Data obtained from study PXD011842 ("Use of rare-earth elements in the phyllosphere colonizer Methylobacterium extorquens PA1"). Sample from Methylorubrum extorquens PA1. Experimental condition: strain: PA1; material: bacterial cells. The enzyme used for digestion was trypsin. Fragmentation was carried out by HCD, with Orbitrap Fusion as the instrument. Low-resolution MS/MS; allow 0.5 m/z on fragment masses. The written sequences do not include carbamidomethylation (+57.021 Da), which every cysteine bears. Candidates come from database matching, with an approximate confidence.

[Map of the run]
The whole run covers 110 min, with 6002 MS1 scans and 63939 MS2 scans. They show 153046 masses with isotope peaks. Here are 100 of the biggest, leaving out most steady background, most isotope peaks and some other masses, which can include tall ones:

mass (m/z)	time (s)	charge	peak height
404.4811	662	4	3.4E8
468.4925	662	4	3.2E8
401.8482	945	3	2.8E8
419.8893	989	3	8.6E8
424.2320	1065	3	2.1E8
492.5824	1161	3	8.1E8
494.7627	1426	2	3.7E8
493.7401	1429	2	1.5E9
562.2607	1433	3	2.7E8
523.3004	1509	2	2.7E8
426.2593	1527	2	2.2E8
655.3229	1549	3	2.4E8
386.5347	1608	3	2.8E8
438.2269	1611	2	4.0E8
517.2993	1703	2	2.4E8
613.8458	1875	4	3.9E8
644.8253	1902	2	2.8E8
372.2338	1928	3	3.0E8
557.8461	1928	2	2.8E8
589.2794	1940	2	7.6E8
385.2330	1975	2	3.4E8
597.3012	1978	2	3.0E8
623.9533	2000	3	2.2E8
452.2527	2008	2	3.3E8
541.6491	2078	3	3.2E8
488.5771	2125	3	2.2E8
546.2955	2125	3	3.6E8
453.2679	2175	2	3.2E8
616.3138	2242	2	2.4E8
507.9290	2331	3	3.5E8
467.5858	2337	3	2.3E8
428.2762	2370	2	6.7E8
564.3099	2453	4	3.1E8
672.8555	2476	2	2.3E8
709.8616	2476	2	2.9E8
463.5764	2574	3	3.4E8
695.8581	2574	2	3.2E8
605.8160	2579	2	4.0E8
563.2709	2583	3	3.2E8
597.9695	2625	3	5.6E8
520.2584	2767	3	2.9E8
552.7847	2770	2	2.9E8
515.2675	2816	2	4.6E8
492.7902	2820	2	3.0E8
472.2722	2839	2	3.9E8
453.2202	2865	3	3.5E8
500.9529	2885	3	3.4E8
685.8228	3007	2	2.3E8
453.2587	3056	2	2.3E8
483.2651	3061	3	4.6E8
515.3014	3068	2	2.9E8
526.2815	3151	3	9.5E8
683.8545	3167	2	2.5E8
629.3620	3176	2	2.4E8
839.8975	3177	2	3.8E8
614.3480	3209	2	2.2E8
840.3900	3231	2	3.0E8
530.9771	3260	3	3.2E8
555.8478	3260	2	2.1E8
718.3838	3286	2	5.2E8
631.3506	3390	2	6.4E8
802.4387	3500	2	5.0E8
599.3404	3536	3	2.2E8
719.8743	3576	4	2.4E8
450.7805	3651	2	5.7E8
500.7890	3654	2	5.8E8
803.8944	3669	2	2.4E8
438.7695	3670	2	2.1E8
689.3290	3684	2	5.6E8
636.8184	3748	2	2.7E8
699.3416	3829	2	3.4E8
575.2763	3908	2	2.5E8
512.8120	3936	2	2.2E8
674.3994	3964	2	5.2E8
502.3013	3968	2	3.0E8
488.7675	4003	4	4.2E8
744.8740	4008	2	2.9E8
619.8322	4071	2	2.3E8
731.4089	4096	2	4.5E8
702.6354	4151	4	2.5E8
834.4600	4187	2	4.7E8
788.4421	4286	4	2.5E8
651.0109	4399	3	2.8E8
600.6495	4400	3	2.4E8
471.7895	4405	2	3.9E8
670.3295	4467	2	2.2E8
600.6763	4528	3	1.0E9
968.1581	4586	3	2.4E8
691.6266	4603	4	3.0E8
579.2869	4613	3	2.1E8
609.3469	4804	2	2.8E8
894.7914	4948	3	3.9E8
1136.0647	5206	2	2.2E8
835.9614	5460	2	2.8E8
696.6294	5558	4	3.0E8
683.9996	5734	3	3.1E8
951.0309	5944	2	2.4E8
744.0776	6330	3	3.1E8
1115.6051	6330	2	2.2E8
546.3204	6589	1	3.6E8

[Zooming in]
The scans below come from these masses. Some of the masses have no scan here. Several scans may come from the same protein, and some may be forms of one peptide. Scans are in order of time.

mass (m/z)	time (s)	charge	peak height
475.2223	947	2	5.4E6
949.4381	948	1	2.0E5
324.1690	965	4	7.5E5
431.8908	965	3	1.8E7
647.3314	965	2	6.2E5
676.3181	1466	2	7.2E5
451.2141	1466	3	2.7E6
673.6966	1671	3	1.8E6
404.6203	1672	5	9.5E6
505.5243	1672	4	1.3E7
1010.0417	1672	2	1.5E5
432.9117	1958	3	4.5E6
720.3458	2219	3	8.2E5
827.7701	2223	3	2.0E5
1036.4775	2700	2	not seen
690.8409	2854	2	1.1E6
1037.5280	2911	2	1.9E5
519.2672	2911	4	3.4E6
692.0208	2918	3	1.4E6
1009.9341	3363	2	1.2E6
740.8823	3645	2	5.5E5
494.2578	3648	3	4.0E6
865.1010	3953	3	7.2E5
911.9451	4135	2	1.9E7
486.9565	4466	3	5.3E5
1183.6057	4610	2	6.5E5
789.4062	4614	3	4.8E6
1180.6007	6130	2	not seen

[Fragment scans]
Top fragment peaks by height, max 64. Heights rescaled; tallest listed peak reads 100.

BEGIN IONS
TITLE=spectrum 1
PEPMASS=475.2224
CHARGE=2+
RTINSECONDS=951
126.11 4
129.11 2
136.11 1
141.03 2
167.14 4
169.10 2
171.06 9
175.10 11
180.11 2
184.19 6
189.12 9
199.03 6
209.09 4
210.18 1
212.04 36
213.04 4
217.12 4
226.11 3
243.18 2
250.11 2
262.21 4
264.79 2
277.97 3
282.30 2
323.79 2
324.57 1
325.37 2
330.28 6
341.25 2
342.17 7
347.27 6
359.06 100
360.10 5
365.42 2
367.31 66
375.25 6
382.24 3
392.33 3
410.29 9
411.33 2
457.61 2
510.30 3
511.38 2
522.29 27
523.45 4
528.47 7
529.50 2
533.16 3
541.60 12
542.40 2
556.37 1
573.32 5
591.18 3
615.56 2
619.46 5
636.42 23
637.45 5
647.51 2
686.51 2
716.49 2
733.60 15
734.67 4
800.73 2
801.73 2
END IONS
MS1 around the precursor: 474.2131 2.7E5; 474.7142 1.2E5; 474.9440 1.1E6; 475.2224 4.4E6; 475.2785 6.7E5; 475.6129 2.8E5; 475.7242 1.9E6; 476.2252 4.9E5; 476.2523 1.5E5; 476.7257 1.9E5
Candidate peptides:
1. ESPNYPSR, 99%
What each peak is: y1+ 175.10; a2+ 189.12; b2-H2O+ 199.03; b2+ 217.12; y2+ 262.21; y3-H2O+ 341.25; y3-NH3+ 342.17; y3+ 359.06; y3+ 13C 360.10; y6++ 367.31; b4-H2O+ 410.29; y4+ 522.29; y4+ 13C 523.45; b5-H2O+ 573.32; b5+ 591.18; y5+ 636.42; y5+ 13C 637.45; y6+ 733.60; y6+ 13C 734.67

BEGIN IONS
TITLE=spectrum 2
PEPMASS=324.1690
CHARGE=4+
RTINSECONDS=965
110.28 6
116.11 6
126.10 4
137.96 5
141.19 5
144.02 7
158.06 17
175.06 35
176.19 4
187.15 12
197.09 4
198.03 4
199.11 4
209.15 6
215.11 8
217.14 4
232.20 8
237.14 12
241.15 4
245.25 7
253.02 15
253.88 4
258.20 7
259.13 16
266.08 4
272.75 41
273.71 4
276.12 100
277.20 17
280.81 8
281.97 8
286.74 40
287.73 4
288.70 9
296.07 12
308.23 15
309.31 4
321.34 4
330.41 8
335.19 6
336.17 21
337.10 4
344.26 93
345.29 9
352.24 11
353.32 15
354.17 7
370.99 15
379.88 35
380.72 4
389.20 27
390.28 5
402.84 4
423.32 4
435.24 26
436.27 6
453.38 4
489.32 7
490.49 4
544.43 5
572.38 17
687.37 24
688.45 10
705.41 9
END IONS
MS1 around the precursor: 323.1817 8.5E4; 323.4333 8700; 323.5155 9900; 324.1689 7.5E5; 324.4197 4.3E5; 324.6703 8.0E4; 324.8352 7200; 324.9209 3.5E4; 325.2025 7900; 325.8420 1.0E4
Candidate peptides:
1. ESHVHDVTITR, 99%
What each peak is: y1-NH3+ 158.06; y1+ 175.06; b2+ 217.14; y2-NH3+ 259.13; y2+ 276.12; b5++ 296.07; b3-H2O+ 336.17; b6++ 353.32; y3+ 389.20; y3+ 13C 390.28; b7++ 402.84; b4-H2O+ 435.24; b4-H2O+ 13C 436.27; y6-NH3+ or b6-H2O+ 687.37; b6+ 705.41

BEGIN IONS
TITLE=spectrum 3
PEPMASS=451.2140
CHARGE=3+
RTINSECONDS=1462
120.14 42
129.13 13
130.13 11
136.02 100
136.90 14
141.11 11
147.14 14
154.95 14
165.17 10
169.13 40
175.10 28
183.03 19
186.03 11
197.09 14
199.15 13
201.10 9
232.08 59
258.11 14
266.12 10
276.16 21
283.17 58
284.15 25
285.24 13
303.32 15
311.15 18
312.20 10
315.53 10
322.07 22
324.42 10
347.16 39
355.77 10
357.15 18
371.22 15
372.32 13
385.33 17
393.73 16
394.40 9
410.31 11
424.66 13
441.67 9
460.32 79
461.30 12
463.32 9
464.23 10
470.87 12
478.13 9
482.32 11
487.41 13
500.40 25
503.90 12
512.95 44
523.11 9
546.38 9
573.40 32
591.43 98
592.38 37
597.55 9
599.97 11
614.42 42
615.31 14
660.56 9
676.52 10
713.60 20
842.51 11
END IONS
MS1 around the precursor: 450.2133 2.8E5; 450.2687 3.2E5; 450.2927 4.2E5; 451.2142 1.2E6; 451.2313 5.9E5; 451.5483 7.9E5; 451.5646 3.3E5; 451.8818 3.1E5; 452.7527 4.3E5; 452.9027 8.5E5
Candidate peptides:
1. YFQAEVNDTHK, 99%
What each peak is: immonium F 120.14; immonium Y 136.02; y1+ 147.14; a2+ 283.17; b2+ 311.15; y3+ 385.33; y4-H2O+ or a4+ 482.32; y4+ 500.40; y5+ 614.42; y5+ 13C 615.31; y6+ 713.60; y7+ 842.51

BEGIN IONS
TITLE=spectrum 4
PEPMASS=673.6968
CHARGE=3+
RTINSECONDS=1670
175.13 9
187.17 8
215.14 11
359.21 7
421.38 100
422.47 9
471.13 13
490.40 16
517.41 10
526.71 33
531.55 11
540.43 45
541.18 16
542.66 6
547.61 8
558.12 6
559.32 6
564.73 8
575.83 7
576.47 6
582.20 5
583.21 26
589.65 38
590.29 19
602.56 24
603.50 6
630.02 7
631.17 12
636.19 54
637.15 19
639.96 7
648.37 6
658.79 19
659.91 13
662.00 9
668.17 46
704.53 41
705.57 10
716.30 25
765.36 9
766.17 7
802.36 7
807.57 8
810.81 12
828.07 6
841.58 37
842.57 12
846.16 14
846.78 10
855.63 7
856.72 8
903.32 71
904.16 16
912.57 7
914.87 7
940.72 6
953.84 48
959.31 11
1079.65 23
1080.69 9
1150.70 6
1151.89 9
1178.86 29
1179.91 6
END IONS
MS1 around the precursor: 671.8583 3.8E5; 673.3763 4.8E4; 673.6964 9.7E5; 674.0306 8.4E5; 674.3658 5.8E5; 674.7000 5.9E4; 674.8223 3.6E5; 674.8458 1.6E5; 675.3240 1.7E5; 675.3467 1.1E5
Against scan 2, the neutral mass is about 725.42 Da heavier. The peaks in common include that scan's y1+. Shifted by that mass, divided by the ion's charge: scan 2's b5++ to 658.79 (b12++ here), b7++ to 765.36 (b14++ here).
Candidate peptides:
1. ITNAGLRESHVHDVTITR, 99%
What each peak is: y1+ 175.13; a2+ 187.17; b2+ 215.14; y7++ 421.38; y4+ 490.40; b10-H2O++ 531.55; b10++ 540.43; y15+++ 564.73; y10++ 583.21; b11++ 590.29; y16+++ 602.56; y17+++ 636.19; b12++ 658.79; precursor-H2O+++ 668.17; y6+ 704.53; y6+ 13C 705.57; b14++ 765.36; y14++ 810.81; y7+ 841.58; y7+ 13C 842.57; y15++ 846.16; b8+ 855.63; y16++ 903.32; y8+ 940.72; y17++ 953.84; b10+ 1079.65; b10+ 13C 1080.69; b11+ 1178.86; b11+ 13C 1179.91

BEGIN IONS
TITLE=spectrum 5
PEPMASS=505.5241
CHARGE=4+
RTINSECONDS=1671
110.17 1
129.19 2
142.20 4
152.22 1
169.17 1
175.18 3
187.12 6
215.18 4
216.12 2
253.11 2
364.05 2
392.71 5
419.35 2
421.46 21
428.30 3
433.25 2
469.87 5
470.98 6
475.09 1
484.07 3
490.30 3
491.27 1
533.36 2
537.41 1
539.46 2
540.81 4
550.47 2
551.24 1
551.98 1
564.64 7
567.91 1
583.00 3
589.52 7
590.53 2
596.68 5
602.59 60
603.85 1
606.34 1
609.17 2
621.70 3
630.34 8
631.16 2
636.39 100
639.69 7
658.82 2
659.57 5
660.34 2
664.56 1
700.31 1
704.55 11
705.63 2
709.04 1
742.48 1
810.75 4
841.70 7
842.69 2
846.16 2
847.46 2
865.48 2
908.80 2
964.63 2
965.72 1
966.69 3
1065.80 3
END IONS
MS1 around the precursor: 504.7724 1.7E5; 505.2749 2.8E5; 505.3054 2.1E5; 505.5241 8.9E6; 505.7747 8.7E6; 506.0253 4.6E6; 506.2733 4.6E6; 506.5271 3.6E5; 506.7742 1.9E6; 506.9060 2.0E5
Same neutral mass as scan 4, in a different charge state and at about the same time. Shared peaks include that scan's y4+, y6+, y7+, y7++, y10++, y14++, y16+++ and y17+++.
Candidate peptides:
1. ITNAGLRESHVHDVTITR, 99%
What each peak is: y1+ 175.18; a2+ 187.12; b2+ 215.18; y7++ 421.46; b8++ 428.30; y8++ 470.98; y4+ 490.30; y4+ 13C 491.27; y10++ 583.00; y5+ 589.52; y5+ 13C 590.53; y16+++ 602.59; y17+++ 636.39; y6+ 704.55; y6+ 13C 705.63; y14++ 810.75; y7+ 841.70; y7+ 13C 842.69

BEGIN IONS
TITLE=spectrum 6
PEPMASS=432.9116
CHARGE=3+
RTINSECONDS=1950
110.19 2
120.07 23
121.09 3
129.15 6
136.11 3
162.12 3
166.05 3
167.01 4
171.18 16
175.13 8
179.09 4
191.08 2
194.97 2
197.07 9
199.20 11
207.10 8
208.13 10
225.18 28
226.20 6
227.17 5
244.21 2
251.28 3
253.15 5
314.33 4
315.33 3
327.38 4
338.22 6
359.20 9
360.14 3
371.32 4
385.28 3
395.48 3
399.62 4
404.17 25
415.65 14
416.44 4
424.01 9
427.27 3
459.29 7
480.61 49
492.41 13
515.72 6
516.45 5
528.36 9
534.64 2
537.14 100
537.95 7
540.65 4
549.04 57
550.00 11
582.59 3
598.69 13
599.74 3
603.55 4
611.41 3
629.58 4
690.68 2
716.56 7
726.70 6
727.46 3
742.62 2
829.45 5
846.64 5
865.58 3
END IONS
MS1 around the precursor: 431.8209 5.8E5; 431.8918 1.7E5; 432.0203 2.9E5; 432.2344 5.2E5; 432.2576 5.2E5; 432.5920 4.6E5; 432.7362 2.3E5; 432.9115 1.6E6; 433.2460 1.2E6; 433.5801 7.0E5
Candidate peptides:
1. SHLISMLRPSR, 99%
What each peak is: immonium H 110.19; y1+ 175.13; a2+ 197.07; b2-H2O+ 207.10; b2+ 225.18; b3+ 338.22; y3+ 359.20; y3+ 13C 360.14; y10+++ 404.17; y7++ 424.01; y8++ 480.61; y9++ 537.14

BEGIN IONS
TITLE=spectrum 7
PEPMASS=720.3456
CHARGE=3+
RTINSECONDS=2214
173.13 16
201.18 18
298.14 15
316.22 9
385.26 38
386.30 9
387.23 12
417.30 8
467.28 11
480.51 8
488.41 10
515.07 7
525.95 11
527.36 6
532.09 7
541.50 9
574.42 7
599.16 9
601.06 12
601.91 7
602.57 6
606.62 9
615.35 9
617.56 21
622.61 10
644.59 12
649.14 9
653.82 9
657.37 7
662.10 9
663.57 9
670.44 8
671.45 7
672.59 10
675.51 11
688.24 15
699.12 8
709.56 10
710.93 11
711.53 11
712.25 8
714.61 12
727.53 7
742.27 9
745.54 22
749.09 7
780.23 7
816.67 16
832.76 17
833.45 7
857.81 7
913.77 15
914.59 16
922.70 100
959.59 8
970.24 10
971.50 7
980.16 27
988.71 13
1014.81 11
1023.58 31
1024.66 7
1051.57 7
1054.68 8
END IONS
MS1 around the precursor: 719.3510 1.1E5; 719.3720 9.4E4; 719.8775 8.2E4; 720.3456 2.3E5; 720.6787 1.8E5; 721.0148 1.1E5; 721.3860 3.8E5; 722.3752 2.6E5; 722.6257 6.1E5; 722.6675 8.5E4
Candidate peptides:
1. ISDPSSRSEPDATAQEAIER, 99%
What each peak is: b2+ 201.18; b3+ 316.22; a4+ 385.26; y3+ 417.30; b9++ 480.51; y4+ 488.41; y11++ 601.06; y5+ 617.56; b13-H2O++ 663.57; b13++ 672.59; b14-H2O++ 699.12; precursor-H2O+++ 714.61; y6-H2O+ 727.53; y6+ 745.54; y7+ 816.67; y17++ 922.70; b9+ 959.59; y18++ 980.16; y9+ 988.71; y19++ 1023.58

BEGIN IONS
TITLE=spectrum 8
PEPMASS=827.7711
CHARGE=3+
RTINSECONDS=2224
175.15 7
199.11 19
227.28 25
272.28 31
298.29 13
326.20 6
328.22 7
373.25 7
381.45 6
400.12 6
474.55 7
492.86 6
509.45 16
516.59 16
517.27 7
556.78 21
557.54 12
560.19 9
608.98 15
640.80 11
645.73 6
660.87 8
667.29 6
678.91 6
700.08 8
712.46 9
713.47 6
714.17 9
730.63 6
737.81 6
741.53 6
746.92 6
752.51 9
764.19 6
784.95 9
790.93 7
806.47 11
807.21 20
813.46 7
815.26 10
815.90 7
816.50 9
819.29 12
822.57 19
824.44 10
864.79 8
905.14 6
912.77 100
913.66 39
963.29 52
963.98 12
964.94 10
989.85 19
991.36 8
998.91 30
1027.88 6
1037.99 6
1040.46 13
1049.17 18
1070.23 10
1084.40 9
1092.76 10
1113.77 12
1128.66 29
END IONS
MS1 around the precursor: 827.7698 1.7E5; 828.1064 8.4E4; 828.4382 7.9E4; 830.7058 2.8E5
Candidate peptides:
1. LLASTATPTVTPTDKPGSARDEPR, 99%
What each peak is: y1+ 175.15; b2+ 227.28; y2+ 272.28; b3+ 298.29; y9++ 492.86; y17+++ 608.98; y20+++ 700.08; y22+++ 752.51; y17++ 912.77; y18++ 963.29; y19++ 998.91; y20++ 1049.17; y21++ 1092.76

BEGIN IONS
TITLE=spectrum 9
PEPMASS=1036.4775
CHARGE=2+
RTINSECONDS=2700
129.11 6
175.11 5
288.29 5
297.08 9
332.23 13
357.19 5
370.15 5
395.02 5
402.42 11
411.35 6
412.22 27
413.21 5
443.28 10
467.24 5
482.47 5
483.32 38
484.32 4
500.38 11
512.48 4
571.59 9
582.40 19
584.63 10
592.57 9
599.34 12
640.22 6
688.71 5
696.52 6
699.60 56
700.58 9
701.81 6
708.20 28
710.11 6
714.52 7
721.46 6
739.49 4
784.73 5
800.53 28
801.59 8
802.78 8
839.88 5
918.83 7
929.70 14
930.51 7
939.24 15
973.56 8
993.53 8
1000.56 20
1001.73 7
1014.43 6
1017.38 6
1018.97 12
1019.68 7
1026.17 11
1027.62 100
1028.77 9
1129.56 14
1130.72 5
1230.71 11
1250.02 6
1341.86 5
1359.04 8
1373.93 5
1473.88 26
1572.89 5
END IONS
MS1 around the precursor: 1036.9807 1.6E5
Candidate peptides:
1. QGQDAVDQTEAETPAENLR, 99%
What each peak is: y1+ 175.11; y2+ 288.29; b3-NH3+ 297.08; y3+ 402.42; b4-H2O+ 411.35; b4-NH3+ 412.22; b4-NH3+ 13C 413.21; b5-H2O+ 482.47; b5-NH3+ 483.32; b5-NH3+ 13C 484.32; b5+ 500.38; a6+ 571.59; b6-NH3+ 582.40; b6+ 599.34; b7-H2O+ 696.52; y6+ 699.60; y6+ 13C 700.58; b7+ 714.52; y7+ 800.53; y7+ 13C 801.59; y8+ 929.70; y8+ 13C 930.51; y9+ 1000.56; y9+ 13C 1001.73; precursor-H2O++ 1027.62; y10+ 1129.56; y10+ 13C 1130.72; y11+ 1230.71; y12-NH3+ 1341.86; y12+ 1359.04; b13+ 1373.93; y13+ 1473.88; y14+ 1572.89

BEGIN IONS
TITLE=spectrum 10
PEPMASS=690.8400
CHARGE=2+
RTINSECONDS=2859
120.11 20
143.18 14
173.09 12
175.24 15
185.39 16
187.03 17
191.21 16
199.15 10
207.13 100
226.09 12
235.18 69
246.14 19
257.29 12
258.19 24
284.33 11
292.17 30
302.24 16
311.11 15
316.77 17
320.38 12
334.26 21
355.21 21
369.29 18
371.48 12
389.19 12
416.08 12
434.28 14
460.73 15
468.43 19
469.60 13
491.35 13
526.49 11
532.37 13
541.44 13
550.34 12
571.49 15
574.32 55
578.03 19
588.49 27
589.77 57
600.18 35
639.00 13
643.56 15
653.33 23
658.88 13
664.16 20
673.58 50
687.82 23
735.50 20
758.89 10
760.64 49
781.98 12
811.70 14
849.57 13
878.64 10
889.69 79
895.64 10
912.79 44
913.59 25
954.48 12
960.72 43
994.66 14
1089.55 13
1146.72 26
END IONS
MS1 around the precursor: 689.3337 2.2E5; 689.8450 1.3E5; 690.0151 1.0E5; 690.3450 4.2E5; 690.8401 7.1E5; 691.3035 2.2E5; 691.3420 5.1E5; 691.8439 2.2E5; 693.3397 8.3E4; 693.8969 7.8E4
Candidate peptides:
1. SFGEAESVNTLAR, 99%
What each peak is: immonium F 120.11; y1+ 175.24; a2+ 207.13; b2+ 235.18; y2+ 246.14; b3+ 292.17; y5+ 574.32; y6+ 673.58; y7+ 760.64; y8+ 889.69; y9+ 960.72; y10+ 1089.55; y11+ 1146.72

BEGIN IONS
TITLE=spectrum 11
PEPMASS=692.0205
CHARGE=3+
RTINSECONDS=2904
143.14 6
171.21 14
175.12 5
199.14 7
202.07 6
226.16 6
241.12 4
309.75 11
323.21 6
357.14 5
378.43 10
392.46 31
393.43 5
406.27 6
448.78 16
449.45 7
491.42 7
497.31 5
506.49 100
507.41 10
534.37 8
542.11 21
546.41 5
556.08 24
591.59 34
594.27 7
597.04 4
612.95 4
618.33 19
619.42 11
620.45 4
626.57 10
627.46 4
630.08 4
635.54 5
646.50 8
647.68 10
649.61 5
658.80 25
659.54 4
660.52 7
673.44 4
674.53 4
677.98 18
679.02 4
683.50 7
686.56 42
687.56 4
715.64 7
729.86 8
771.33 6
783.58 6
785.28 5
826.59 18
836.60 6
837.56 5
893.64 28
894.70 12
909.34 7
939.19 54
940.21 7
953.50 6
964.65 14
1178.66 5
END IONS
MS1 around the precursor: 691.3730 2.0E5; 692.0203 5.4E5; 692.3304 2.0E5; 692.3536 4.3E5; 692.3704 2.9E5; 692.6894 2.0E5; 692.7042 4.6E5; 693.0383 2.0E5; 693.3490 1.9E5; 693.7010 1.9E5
Candidate peptides:
1. TRPYQHLDVAGGTGDIAFR, 99%
What each peak is: b6++ 392.46; b7++ 448.78; y4+ 506.49; y4+ 13C 507.41; b9++ 556.08; b10++ 591.59; y18+++ 658.80; y6-H2O+ 660.52; b6+ 783.58; y8+ 836.60; y9+ 893.64; y9+ 13C 894.70; y10+ 964.65; y12+ 1178.66

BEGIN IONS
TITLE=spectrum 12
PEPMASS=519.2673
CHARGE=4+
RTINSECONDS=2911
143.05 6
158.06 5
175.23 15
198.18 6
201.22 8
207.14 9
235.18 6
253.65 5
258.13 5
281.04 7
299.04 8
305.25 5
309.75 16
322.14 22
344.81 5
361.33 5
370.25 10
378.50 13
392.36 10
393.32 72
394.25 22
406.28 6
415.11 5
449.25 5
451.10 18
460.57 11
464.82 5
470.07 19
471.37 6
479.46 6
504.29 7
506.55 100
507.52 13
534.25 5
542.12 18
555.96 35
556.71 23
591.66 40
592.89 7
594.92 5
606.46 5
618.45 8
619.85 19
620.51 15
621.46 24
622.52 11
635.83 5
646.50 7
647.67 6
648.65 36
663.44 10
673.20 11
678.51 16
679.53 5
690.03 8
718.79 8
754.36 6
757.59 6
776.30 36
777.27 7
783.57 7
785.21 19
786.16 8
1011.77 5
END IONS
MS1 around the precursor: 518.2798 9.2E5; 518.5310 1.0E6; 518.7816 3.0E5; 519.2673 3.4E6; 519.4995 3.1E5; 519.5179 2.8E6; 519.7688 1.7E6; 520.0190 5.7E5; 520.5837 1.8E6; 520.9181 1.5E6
The same neutral mass as scan 11, at another charge and at about the same time. The peaks in common include scan 11's b6+, b6++, b9++ and b10++.
Candidate peptides:
1. TRPYQHLDVAGGTGDIAFR, 99%
What each peak is: y1+ 175.23; b2+ 258.13; y2-NH3+ 305.25; y2+ 322.14; b6++ 392.36; y3+ 393.32; y3+ 13C 394.25; y4+ or b8++ 506.55; b9++ 555.96; b10++ 591.66; a5+ 618.45; b11++ 619.85; y5+ 621.46; y5+ 13C 622.52; b12++ 648.65; y6+ 678.51; y6+ 13C 679.53; b13-H2O++ 690.03; b6+ 783.57; b15++ 785.21

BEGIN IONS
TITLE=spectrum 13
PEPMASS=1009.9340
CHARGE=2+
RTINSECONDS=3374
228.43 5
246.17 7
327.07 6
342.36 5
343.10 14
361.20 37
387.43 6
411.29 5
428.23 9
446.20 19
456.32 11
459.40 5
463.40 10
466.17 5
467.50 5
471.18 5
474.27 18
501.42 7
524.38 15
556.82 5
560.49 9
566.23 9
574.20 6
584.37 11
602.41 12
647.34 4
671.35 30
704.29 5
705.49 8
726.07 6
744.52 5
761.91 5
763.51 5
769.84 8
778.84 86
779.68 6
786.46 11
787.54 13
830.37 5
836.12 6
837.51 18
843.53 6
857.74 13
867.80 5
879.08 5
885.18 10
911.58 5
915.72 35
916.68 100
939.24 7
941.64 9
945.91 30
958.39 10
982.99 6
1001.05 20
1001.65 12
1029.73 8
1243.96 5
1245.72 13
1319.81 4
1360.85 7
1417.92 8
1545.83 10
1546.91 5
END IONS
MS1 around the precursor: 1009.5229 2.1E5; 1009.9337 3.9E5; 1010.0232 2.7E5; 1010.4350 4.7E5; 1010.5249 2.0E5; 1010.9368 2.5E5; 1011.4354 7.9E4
Candidate peptides:
1. SGTDIGAGDSEATADFGYER, 99%
What each peak is: b3+ 246.17; b4-H2O+ 343.10; b4+ 361.20; a5+ 446.20; b5-H2O+ 456.32; y3+ 467.50; b5+ 474.27; y4+ 524.38; b7-H2O+ 584.37; b7+ 602.41; y5+ 671.35; y6+ 786.46; b10-H2O+ 843.53; y7+ 857.74; y8-NH3+ 941.64; y8+ 958.39; precursor-H2O++ 1001.05; y9+ 1029.73; y11+ 1245.72; y12+ 1360.85; y13+ 1417.92; y15+ 1545.83; y15+ 13C 1546.91

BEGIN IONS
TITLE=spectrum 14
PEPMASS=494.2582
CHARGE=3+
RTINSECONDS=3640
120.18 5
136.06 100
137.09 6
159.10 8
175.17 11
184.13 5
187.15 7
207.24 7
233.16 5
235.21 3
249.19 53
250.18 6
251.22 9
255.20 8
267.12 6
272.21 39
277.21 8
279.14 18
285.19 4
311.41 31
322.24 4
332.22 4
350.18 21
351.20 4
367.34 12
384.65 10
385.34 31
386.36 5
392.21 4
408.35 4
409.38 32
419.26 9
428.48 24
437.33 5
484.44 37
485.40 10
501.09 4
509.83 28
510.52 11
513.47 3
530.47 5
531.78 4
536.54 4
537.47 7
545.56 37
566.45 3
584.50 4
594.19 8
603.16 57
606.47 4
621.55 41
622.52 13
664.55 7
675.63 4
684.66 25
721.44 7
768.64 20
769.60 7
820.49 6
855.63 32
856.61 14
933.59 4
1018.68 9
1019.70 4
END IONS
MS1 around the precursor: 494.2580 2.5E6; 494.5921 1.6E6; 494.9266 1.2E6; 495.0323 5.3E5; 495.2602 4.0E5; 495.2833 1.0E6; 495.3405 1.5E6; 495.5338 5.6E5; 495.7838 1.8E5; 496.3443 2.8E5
Candidate peptides:
1. IYDAYSFHVIPR, 99%
What each peak is: immonium F 120.18; immonium Y 136.06; y1+ 175.17; a2+ 249.19; y2-NH3+ 255.20; y2+ 272.21; b2+ 277.21; y5++ 311.41; y3-H2O+ 367.34; y6++ 384.65; y3+ 385.34; y3+ 13C 386.36; b3+ 392.21; y7-H2O++ 419.26; y7++ 428.48; y4+ 484.44; y4+ 13C 485.40; y8++ 509.83; y9++ 545.56; y10++ 603.16; y5+ 621.55; y5+ 13C 622.52; y11++ 684.66; y6+ 768.64; y6+ 13C 769.60; y7+ 855.63; y7+ 13C 856.61; y8+ 1018.68; y8+ 13C 1019.70

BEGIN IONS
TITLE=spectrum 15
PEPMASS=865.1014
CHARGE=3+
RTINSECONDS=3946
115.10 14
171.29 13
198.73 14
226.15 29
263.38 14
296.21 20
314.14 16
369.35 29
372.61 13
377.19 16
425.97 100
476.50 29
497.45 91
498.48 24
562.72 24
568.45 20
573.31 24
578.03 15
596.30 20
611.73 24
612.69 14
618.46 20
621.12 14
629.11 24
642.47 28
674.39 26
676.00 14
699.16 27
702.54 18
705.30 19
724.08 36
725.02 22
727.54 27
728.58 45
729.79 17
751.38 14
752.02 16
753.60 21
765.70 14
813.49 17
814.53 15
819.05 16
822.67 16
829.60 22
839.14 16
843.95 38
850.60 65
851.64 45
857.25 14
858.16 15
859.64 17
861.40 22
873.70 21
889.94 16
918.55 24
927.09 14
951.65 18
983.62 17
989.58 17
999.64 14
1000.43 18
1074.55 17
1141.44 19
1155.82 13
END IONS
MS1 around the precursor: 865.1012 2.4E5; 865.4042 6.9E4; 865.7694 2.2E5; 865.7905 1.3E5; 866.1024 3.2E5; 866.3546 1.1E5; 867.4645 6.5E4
Candidate peptides:
1. RGPLTAMPDTLCTDLTPQQPQPR, 90%
What each peak is: b5++ 263.38; y7++ 425.97; y8++ 476.50; y4+ 497.45; y4+ 13C 498.48; b11-H2O++ or a6+ 568.45; b6+ 596.30; b13-H2O++ 699.16; b7+ 727.54; y6+ 753.60; b14++ 765.70; y7+ 850.60; y7+ 13C 851.64; y8+ 951.65; y17++ 999.64

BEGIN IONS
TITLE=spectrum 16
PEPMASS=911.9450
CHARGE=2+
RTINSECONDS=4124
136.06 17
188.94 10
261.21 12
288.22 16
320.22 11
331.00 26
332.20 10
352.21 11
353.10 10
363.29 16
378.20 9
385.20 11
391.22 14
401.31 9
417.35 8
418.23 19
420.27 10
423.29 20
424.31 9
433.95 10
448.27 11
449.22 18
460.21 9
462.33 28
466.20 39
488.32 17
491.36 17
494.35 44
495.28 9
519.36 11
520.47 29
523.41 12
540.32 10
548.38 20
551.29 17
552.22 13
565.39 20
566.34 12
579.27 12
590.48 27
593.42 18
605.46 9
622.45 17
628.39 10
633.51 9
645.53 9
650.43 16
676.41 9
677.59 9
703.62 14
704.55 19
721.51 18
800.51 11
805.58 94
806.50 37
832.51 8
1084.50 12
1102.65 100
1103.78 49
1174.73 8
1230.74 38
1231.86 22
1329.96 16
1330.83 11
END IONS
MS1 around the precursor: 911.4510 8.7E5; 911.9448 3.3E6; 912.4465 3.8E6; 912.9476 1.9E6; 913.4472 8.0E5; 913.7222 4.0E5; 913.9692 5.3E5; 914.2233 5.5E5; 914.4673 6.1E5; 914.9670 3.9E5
Candidate peptides:
1. AAMGYVGAPTVPEFQER, 90%
What each peak is: immonium Y 136.06; b5+ 494.35; b5+ 13C 495.28; a6+ 565.39; y4+ 579.27; b6+ 593.42; a7+ 622.45; b7+ 650.43; b8+ 721.51; b9-H2O+ 800.51; y6+ 805.58; y6+ 13C 806.50; y9+ 1102.65; y9+ 13C 1103.78; y11+ 1230.74; y11+ 13C 1231.86

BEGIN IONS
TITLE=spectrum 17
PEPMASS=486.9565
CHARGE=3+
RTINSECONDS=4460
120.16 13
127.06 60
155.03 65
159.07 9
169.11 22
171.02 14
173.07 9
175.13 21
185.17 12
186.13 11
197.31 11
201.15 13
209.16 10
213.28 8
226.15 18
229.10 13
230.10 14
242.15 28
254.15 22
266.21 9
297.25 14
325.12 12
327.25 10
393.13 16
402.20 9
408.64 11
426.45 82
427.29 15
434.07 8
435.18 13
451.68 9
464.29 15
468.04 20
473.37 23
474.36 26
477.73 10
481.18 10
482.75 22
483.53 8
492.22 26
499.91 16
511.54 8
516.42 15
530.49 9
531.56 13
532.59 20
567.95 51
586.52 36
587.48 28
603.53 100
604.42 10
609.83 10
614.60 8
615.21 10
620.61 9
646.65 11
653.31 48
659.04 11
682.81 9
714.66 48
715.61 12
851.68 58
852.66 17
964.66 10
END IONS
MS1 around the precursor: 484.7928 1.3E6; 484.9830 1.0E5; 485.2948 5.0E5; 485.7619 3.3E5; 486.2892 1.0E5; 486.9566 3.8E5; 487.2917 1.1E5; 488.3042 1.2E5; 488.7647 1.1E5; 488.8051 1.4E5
Candidate peptides:
1. GPVAAVLHQLAGGLR, 99%
What each peak is: a2+ 127.06; b2+ 155.03; y1+ 175.13; a3+ 226.15; b3+ 254.15; b4+ 325.12; y3-H2O+ 327.25; y4+ 402.20; y8++ 426.45; y5+ 473.37; precursor-H2O+++ 481.18; y9++ 482.75; y10++ 532.59; y11++ 567.95; y6+ or b13++ 586.52; y12++ 603.53; y13++ 653.31; y7+ 714.66; y7+ 13C 715.61; y8+ 851.68; y8+ 13C 852.66; y9+ 964.66

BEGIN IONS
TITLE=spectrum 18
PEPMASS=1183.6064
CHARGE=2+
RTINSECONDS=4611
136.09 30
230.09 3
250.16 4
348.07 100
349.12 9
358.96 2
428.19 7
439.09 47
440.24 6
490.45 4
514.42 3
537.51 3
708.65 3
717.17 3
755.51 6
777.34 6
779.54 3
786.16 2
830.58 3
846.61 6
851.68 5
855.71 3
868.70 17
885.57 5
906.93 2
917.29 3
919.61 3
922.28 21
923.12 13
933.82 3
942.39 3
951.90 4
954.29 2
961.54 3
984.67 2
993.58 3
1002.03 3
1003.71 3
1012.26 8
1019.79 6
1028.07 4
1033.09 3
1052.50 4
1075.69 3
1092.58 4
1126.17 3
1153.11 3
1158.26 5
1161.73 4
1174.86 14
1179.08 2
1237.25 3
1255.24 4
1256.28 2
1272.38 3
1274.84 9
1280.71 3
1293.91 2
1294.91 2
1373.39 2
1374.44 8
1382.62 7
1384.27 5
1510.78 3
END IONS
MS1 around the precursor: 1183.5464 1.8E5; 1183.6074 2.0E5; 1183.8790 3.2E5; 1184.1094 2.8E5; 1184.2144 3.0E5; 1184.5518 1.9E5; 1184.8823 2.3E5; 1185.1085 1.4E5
Candidate peptides:
1. TLEAGGPETHVTVLDINEAMLR, 90%
What each peak is: y4+ 490.45; b8+ 755.51; y7+ 846.61; y16++ 919.61; y8+ 961.54; b10+ 993.58; y19++ 1012.26; b11+ 1092.58; precursor-H2O++ 1174.86; y11+ 1274.84

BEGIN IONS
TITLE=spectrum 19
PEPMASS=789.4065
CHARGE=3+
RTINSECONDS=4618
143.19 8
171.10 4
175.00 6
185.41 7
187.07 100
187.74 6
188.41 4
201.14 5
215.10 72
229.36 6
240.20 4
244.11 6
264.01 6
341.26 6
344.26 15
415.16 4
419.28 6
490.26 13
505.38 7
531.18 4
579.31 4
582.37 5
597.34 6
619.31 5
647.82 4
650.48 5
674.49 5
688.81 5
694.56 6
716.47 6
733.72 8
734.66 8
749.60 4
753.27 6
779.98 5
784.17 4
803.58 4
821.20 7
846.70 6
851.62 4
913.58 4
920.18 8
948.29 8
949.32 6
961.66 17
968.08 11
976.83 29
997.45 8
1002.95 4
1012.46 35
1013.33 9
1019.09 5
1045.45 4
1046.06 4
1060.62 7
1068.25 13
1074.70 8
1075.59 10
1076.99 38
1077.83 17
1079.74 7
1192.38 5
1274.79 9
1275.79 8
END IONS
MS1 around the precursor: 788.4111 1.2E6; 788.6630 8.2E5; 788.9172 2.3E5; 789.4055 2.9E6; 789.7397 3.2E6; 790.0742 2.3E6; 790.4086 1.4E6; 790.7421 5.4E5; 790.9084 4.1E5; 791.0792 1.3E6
Same neutral mass as scan 18, in a different charge state and at about the same time. Shared peaks include that scan's y4+, y7+, y8+, y11+ and y19++.
Candidate peptides:
1. TLEAGGPETHVTVLDINEAMLR, 99%
What each peak is: a2+ 187.07; b2+ 215.10; b3+ 344.26; y3+ 419.28; y4+ 490.26; b12++ 597.34; y5+ 619.31; y6-NH3+ 716.47; y6+ 733.72; y7+ 846.70; y17++ 948.29; y8+ 961.66; y18++ 976.83; y19++ 1012.46; y9+ 1074.70; y20++ 1076.99; y11+ 1274.79; y11+ 13C 1275.79

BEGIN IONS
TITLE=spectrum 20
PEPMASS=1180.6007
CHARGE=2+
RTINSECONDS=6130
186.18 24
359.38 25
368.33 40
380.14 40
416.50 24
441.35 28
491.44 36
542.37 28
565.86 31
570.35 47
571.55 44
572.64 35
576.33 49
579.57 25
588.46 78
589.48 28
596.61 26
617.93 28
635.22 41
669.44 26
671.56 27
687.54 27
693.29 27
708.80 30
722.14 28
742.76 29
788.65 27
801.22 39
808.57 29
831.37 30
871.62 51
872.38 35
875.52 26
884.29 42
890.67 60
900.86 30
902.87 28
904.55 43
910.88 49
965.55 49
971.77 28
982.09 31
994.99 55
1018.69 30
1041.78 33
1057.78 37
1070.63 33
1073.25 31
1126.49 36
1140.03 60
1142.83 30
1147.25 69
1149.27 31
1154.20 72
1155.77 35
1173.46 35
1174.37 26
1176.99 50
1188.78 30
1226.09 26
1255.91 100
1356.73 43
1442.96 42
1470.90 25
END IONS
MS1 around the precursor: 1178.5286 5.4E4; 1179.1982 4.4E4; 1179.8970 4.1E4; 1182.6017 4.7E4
Candidate peptides: not identified

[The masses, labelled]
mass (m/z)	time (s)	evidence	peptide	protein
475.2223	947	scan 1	ESPNYPSR	guaB
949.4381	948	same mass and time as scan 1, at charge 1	ESPNYPSR	guaB
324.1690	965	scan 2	ESHVHDVTITR	guaB
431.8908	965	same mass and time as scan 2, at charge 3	ESHVHDVTITR	guaB
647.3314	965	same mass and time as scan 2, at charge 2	ESHVHDVTITR	guaB
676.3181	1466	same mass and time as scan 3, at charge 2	YFQAEVNDTHK	guaB
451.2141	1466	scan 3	YFQAEVNDTHK	guaB
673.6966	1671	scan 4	ITNAGLRESHVHDVTITR	guaB
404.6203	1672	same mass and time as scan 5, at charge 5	ITNAGLRESHVHDVTITR	guaB
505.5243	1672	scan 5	ITNAGLRESHVHDVTITR	guaB
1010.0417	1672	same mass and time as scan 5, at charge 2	ITNAGLRESHVHDVTITR	guaB
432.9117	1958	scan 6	SHLISMLRPSR	ubiE
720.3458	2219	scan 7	ISDPSSRSEPDATAQEAIER	SclB protein (A0AAX3WHU6)
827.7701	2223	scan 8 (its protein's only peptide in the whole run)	LLASTATPTVTPTDKPGSARDEPR	Cell division protein FtsL (A0A1S1P0X2) (rests on one peptide)
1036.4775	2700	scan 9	QGQDAVDQTEAETPAENLR	SclB protein (A0AAX3WHU6)
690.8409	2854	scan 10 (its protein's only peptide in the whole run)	SFGEAESVNTLAR	Glycine betaine ABC transporter substrate-binding protein (A0AAX3WBN3) (rests on one peptide)
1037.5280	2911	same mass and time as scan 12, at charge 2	TRPYQHLDVAGGTGDIAFR	ubiE
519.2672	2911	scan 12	TRPYQHLDVAGGTGDIAFR	ubiE
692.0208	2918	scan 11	TRPYQHLDVAGGTGDIAFR	ubiE
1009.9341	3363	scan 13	SGTDIGAGDSEATADFGYER	ubiE
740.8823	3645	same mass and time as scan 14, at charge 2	IYDAYSFHVIPR	ubiE
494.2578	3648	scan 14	IYDAYSFHVIPR	ubiE
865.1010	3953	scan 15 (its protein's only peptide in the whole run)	RGPLTAMPDTLCTDLTPQQPQPR	Uncharacterized protein (A0AAX3WFT8) (rests on one peptide)
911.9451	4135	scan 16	AAMGYVGAPTVPEFQER	guaB
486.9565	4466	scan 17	GPVAAVLHQLAGGLR	guaB
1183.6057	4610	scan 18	TLEAGGPETHVTVLDINEAMLR	ubiE
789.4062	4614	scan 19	TLEAGGPETHVTVLDINEAMLR	ubiE
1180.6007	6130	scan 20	unknown	-

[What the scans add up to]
- Scans 1, 2, 3, 4, 5, 16 and 17: 6 peptides of Inosine-5'-monophosphate dehydrogenase (guaB, A0A1S1P243, Methylorubrum extorquens). These scans cover residues 410-420, 434-465 and 471-496 of its 496 residues.
- Scans 6, 11, 12, 13, 14, 18 and 19: 5 peptides of Ubiquinone/menaquinone biosynthesis C-methyltransferase UbiE (ubiE, B7L2M9, Methylorubrum extorquens). These scans cover residues 2-21, 59-110 and 189-200 of its 259 residues.
- Scans 7 and 9: 2 peptides of SclB protein (KEC54_04875, A0AAX3WHU6, Methylorubrum extorquens). These scans cover residues 63-81 and 83-102 of its 138 residues.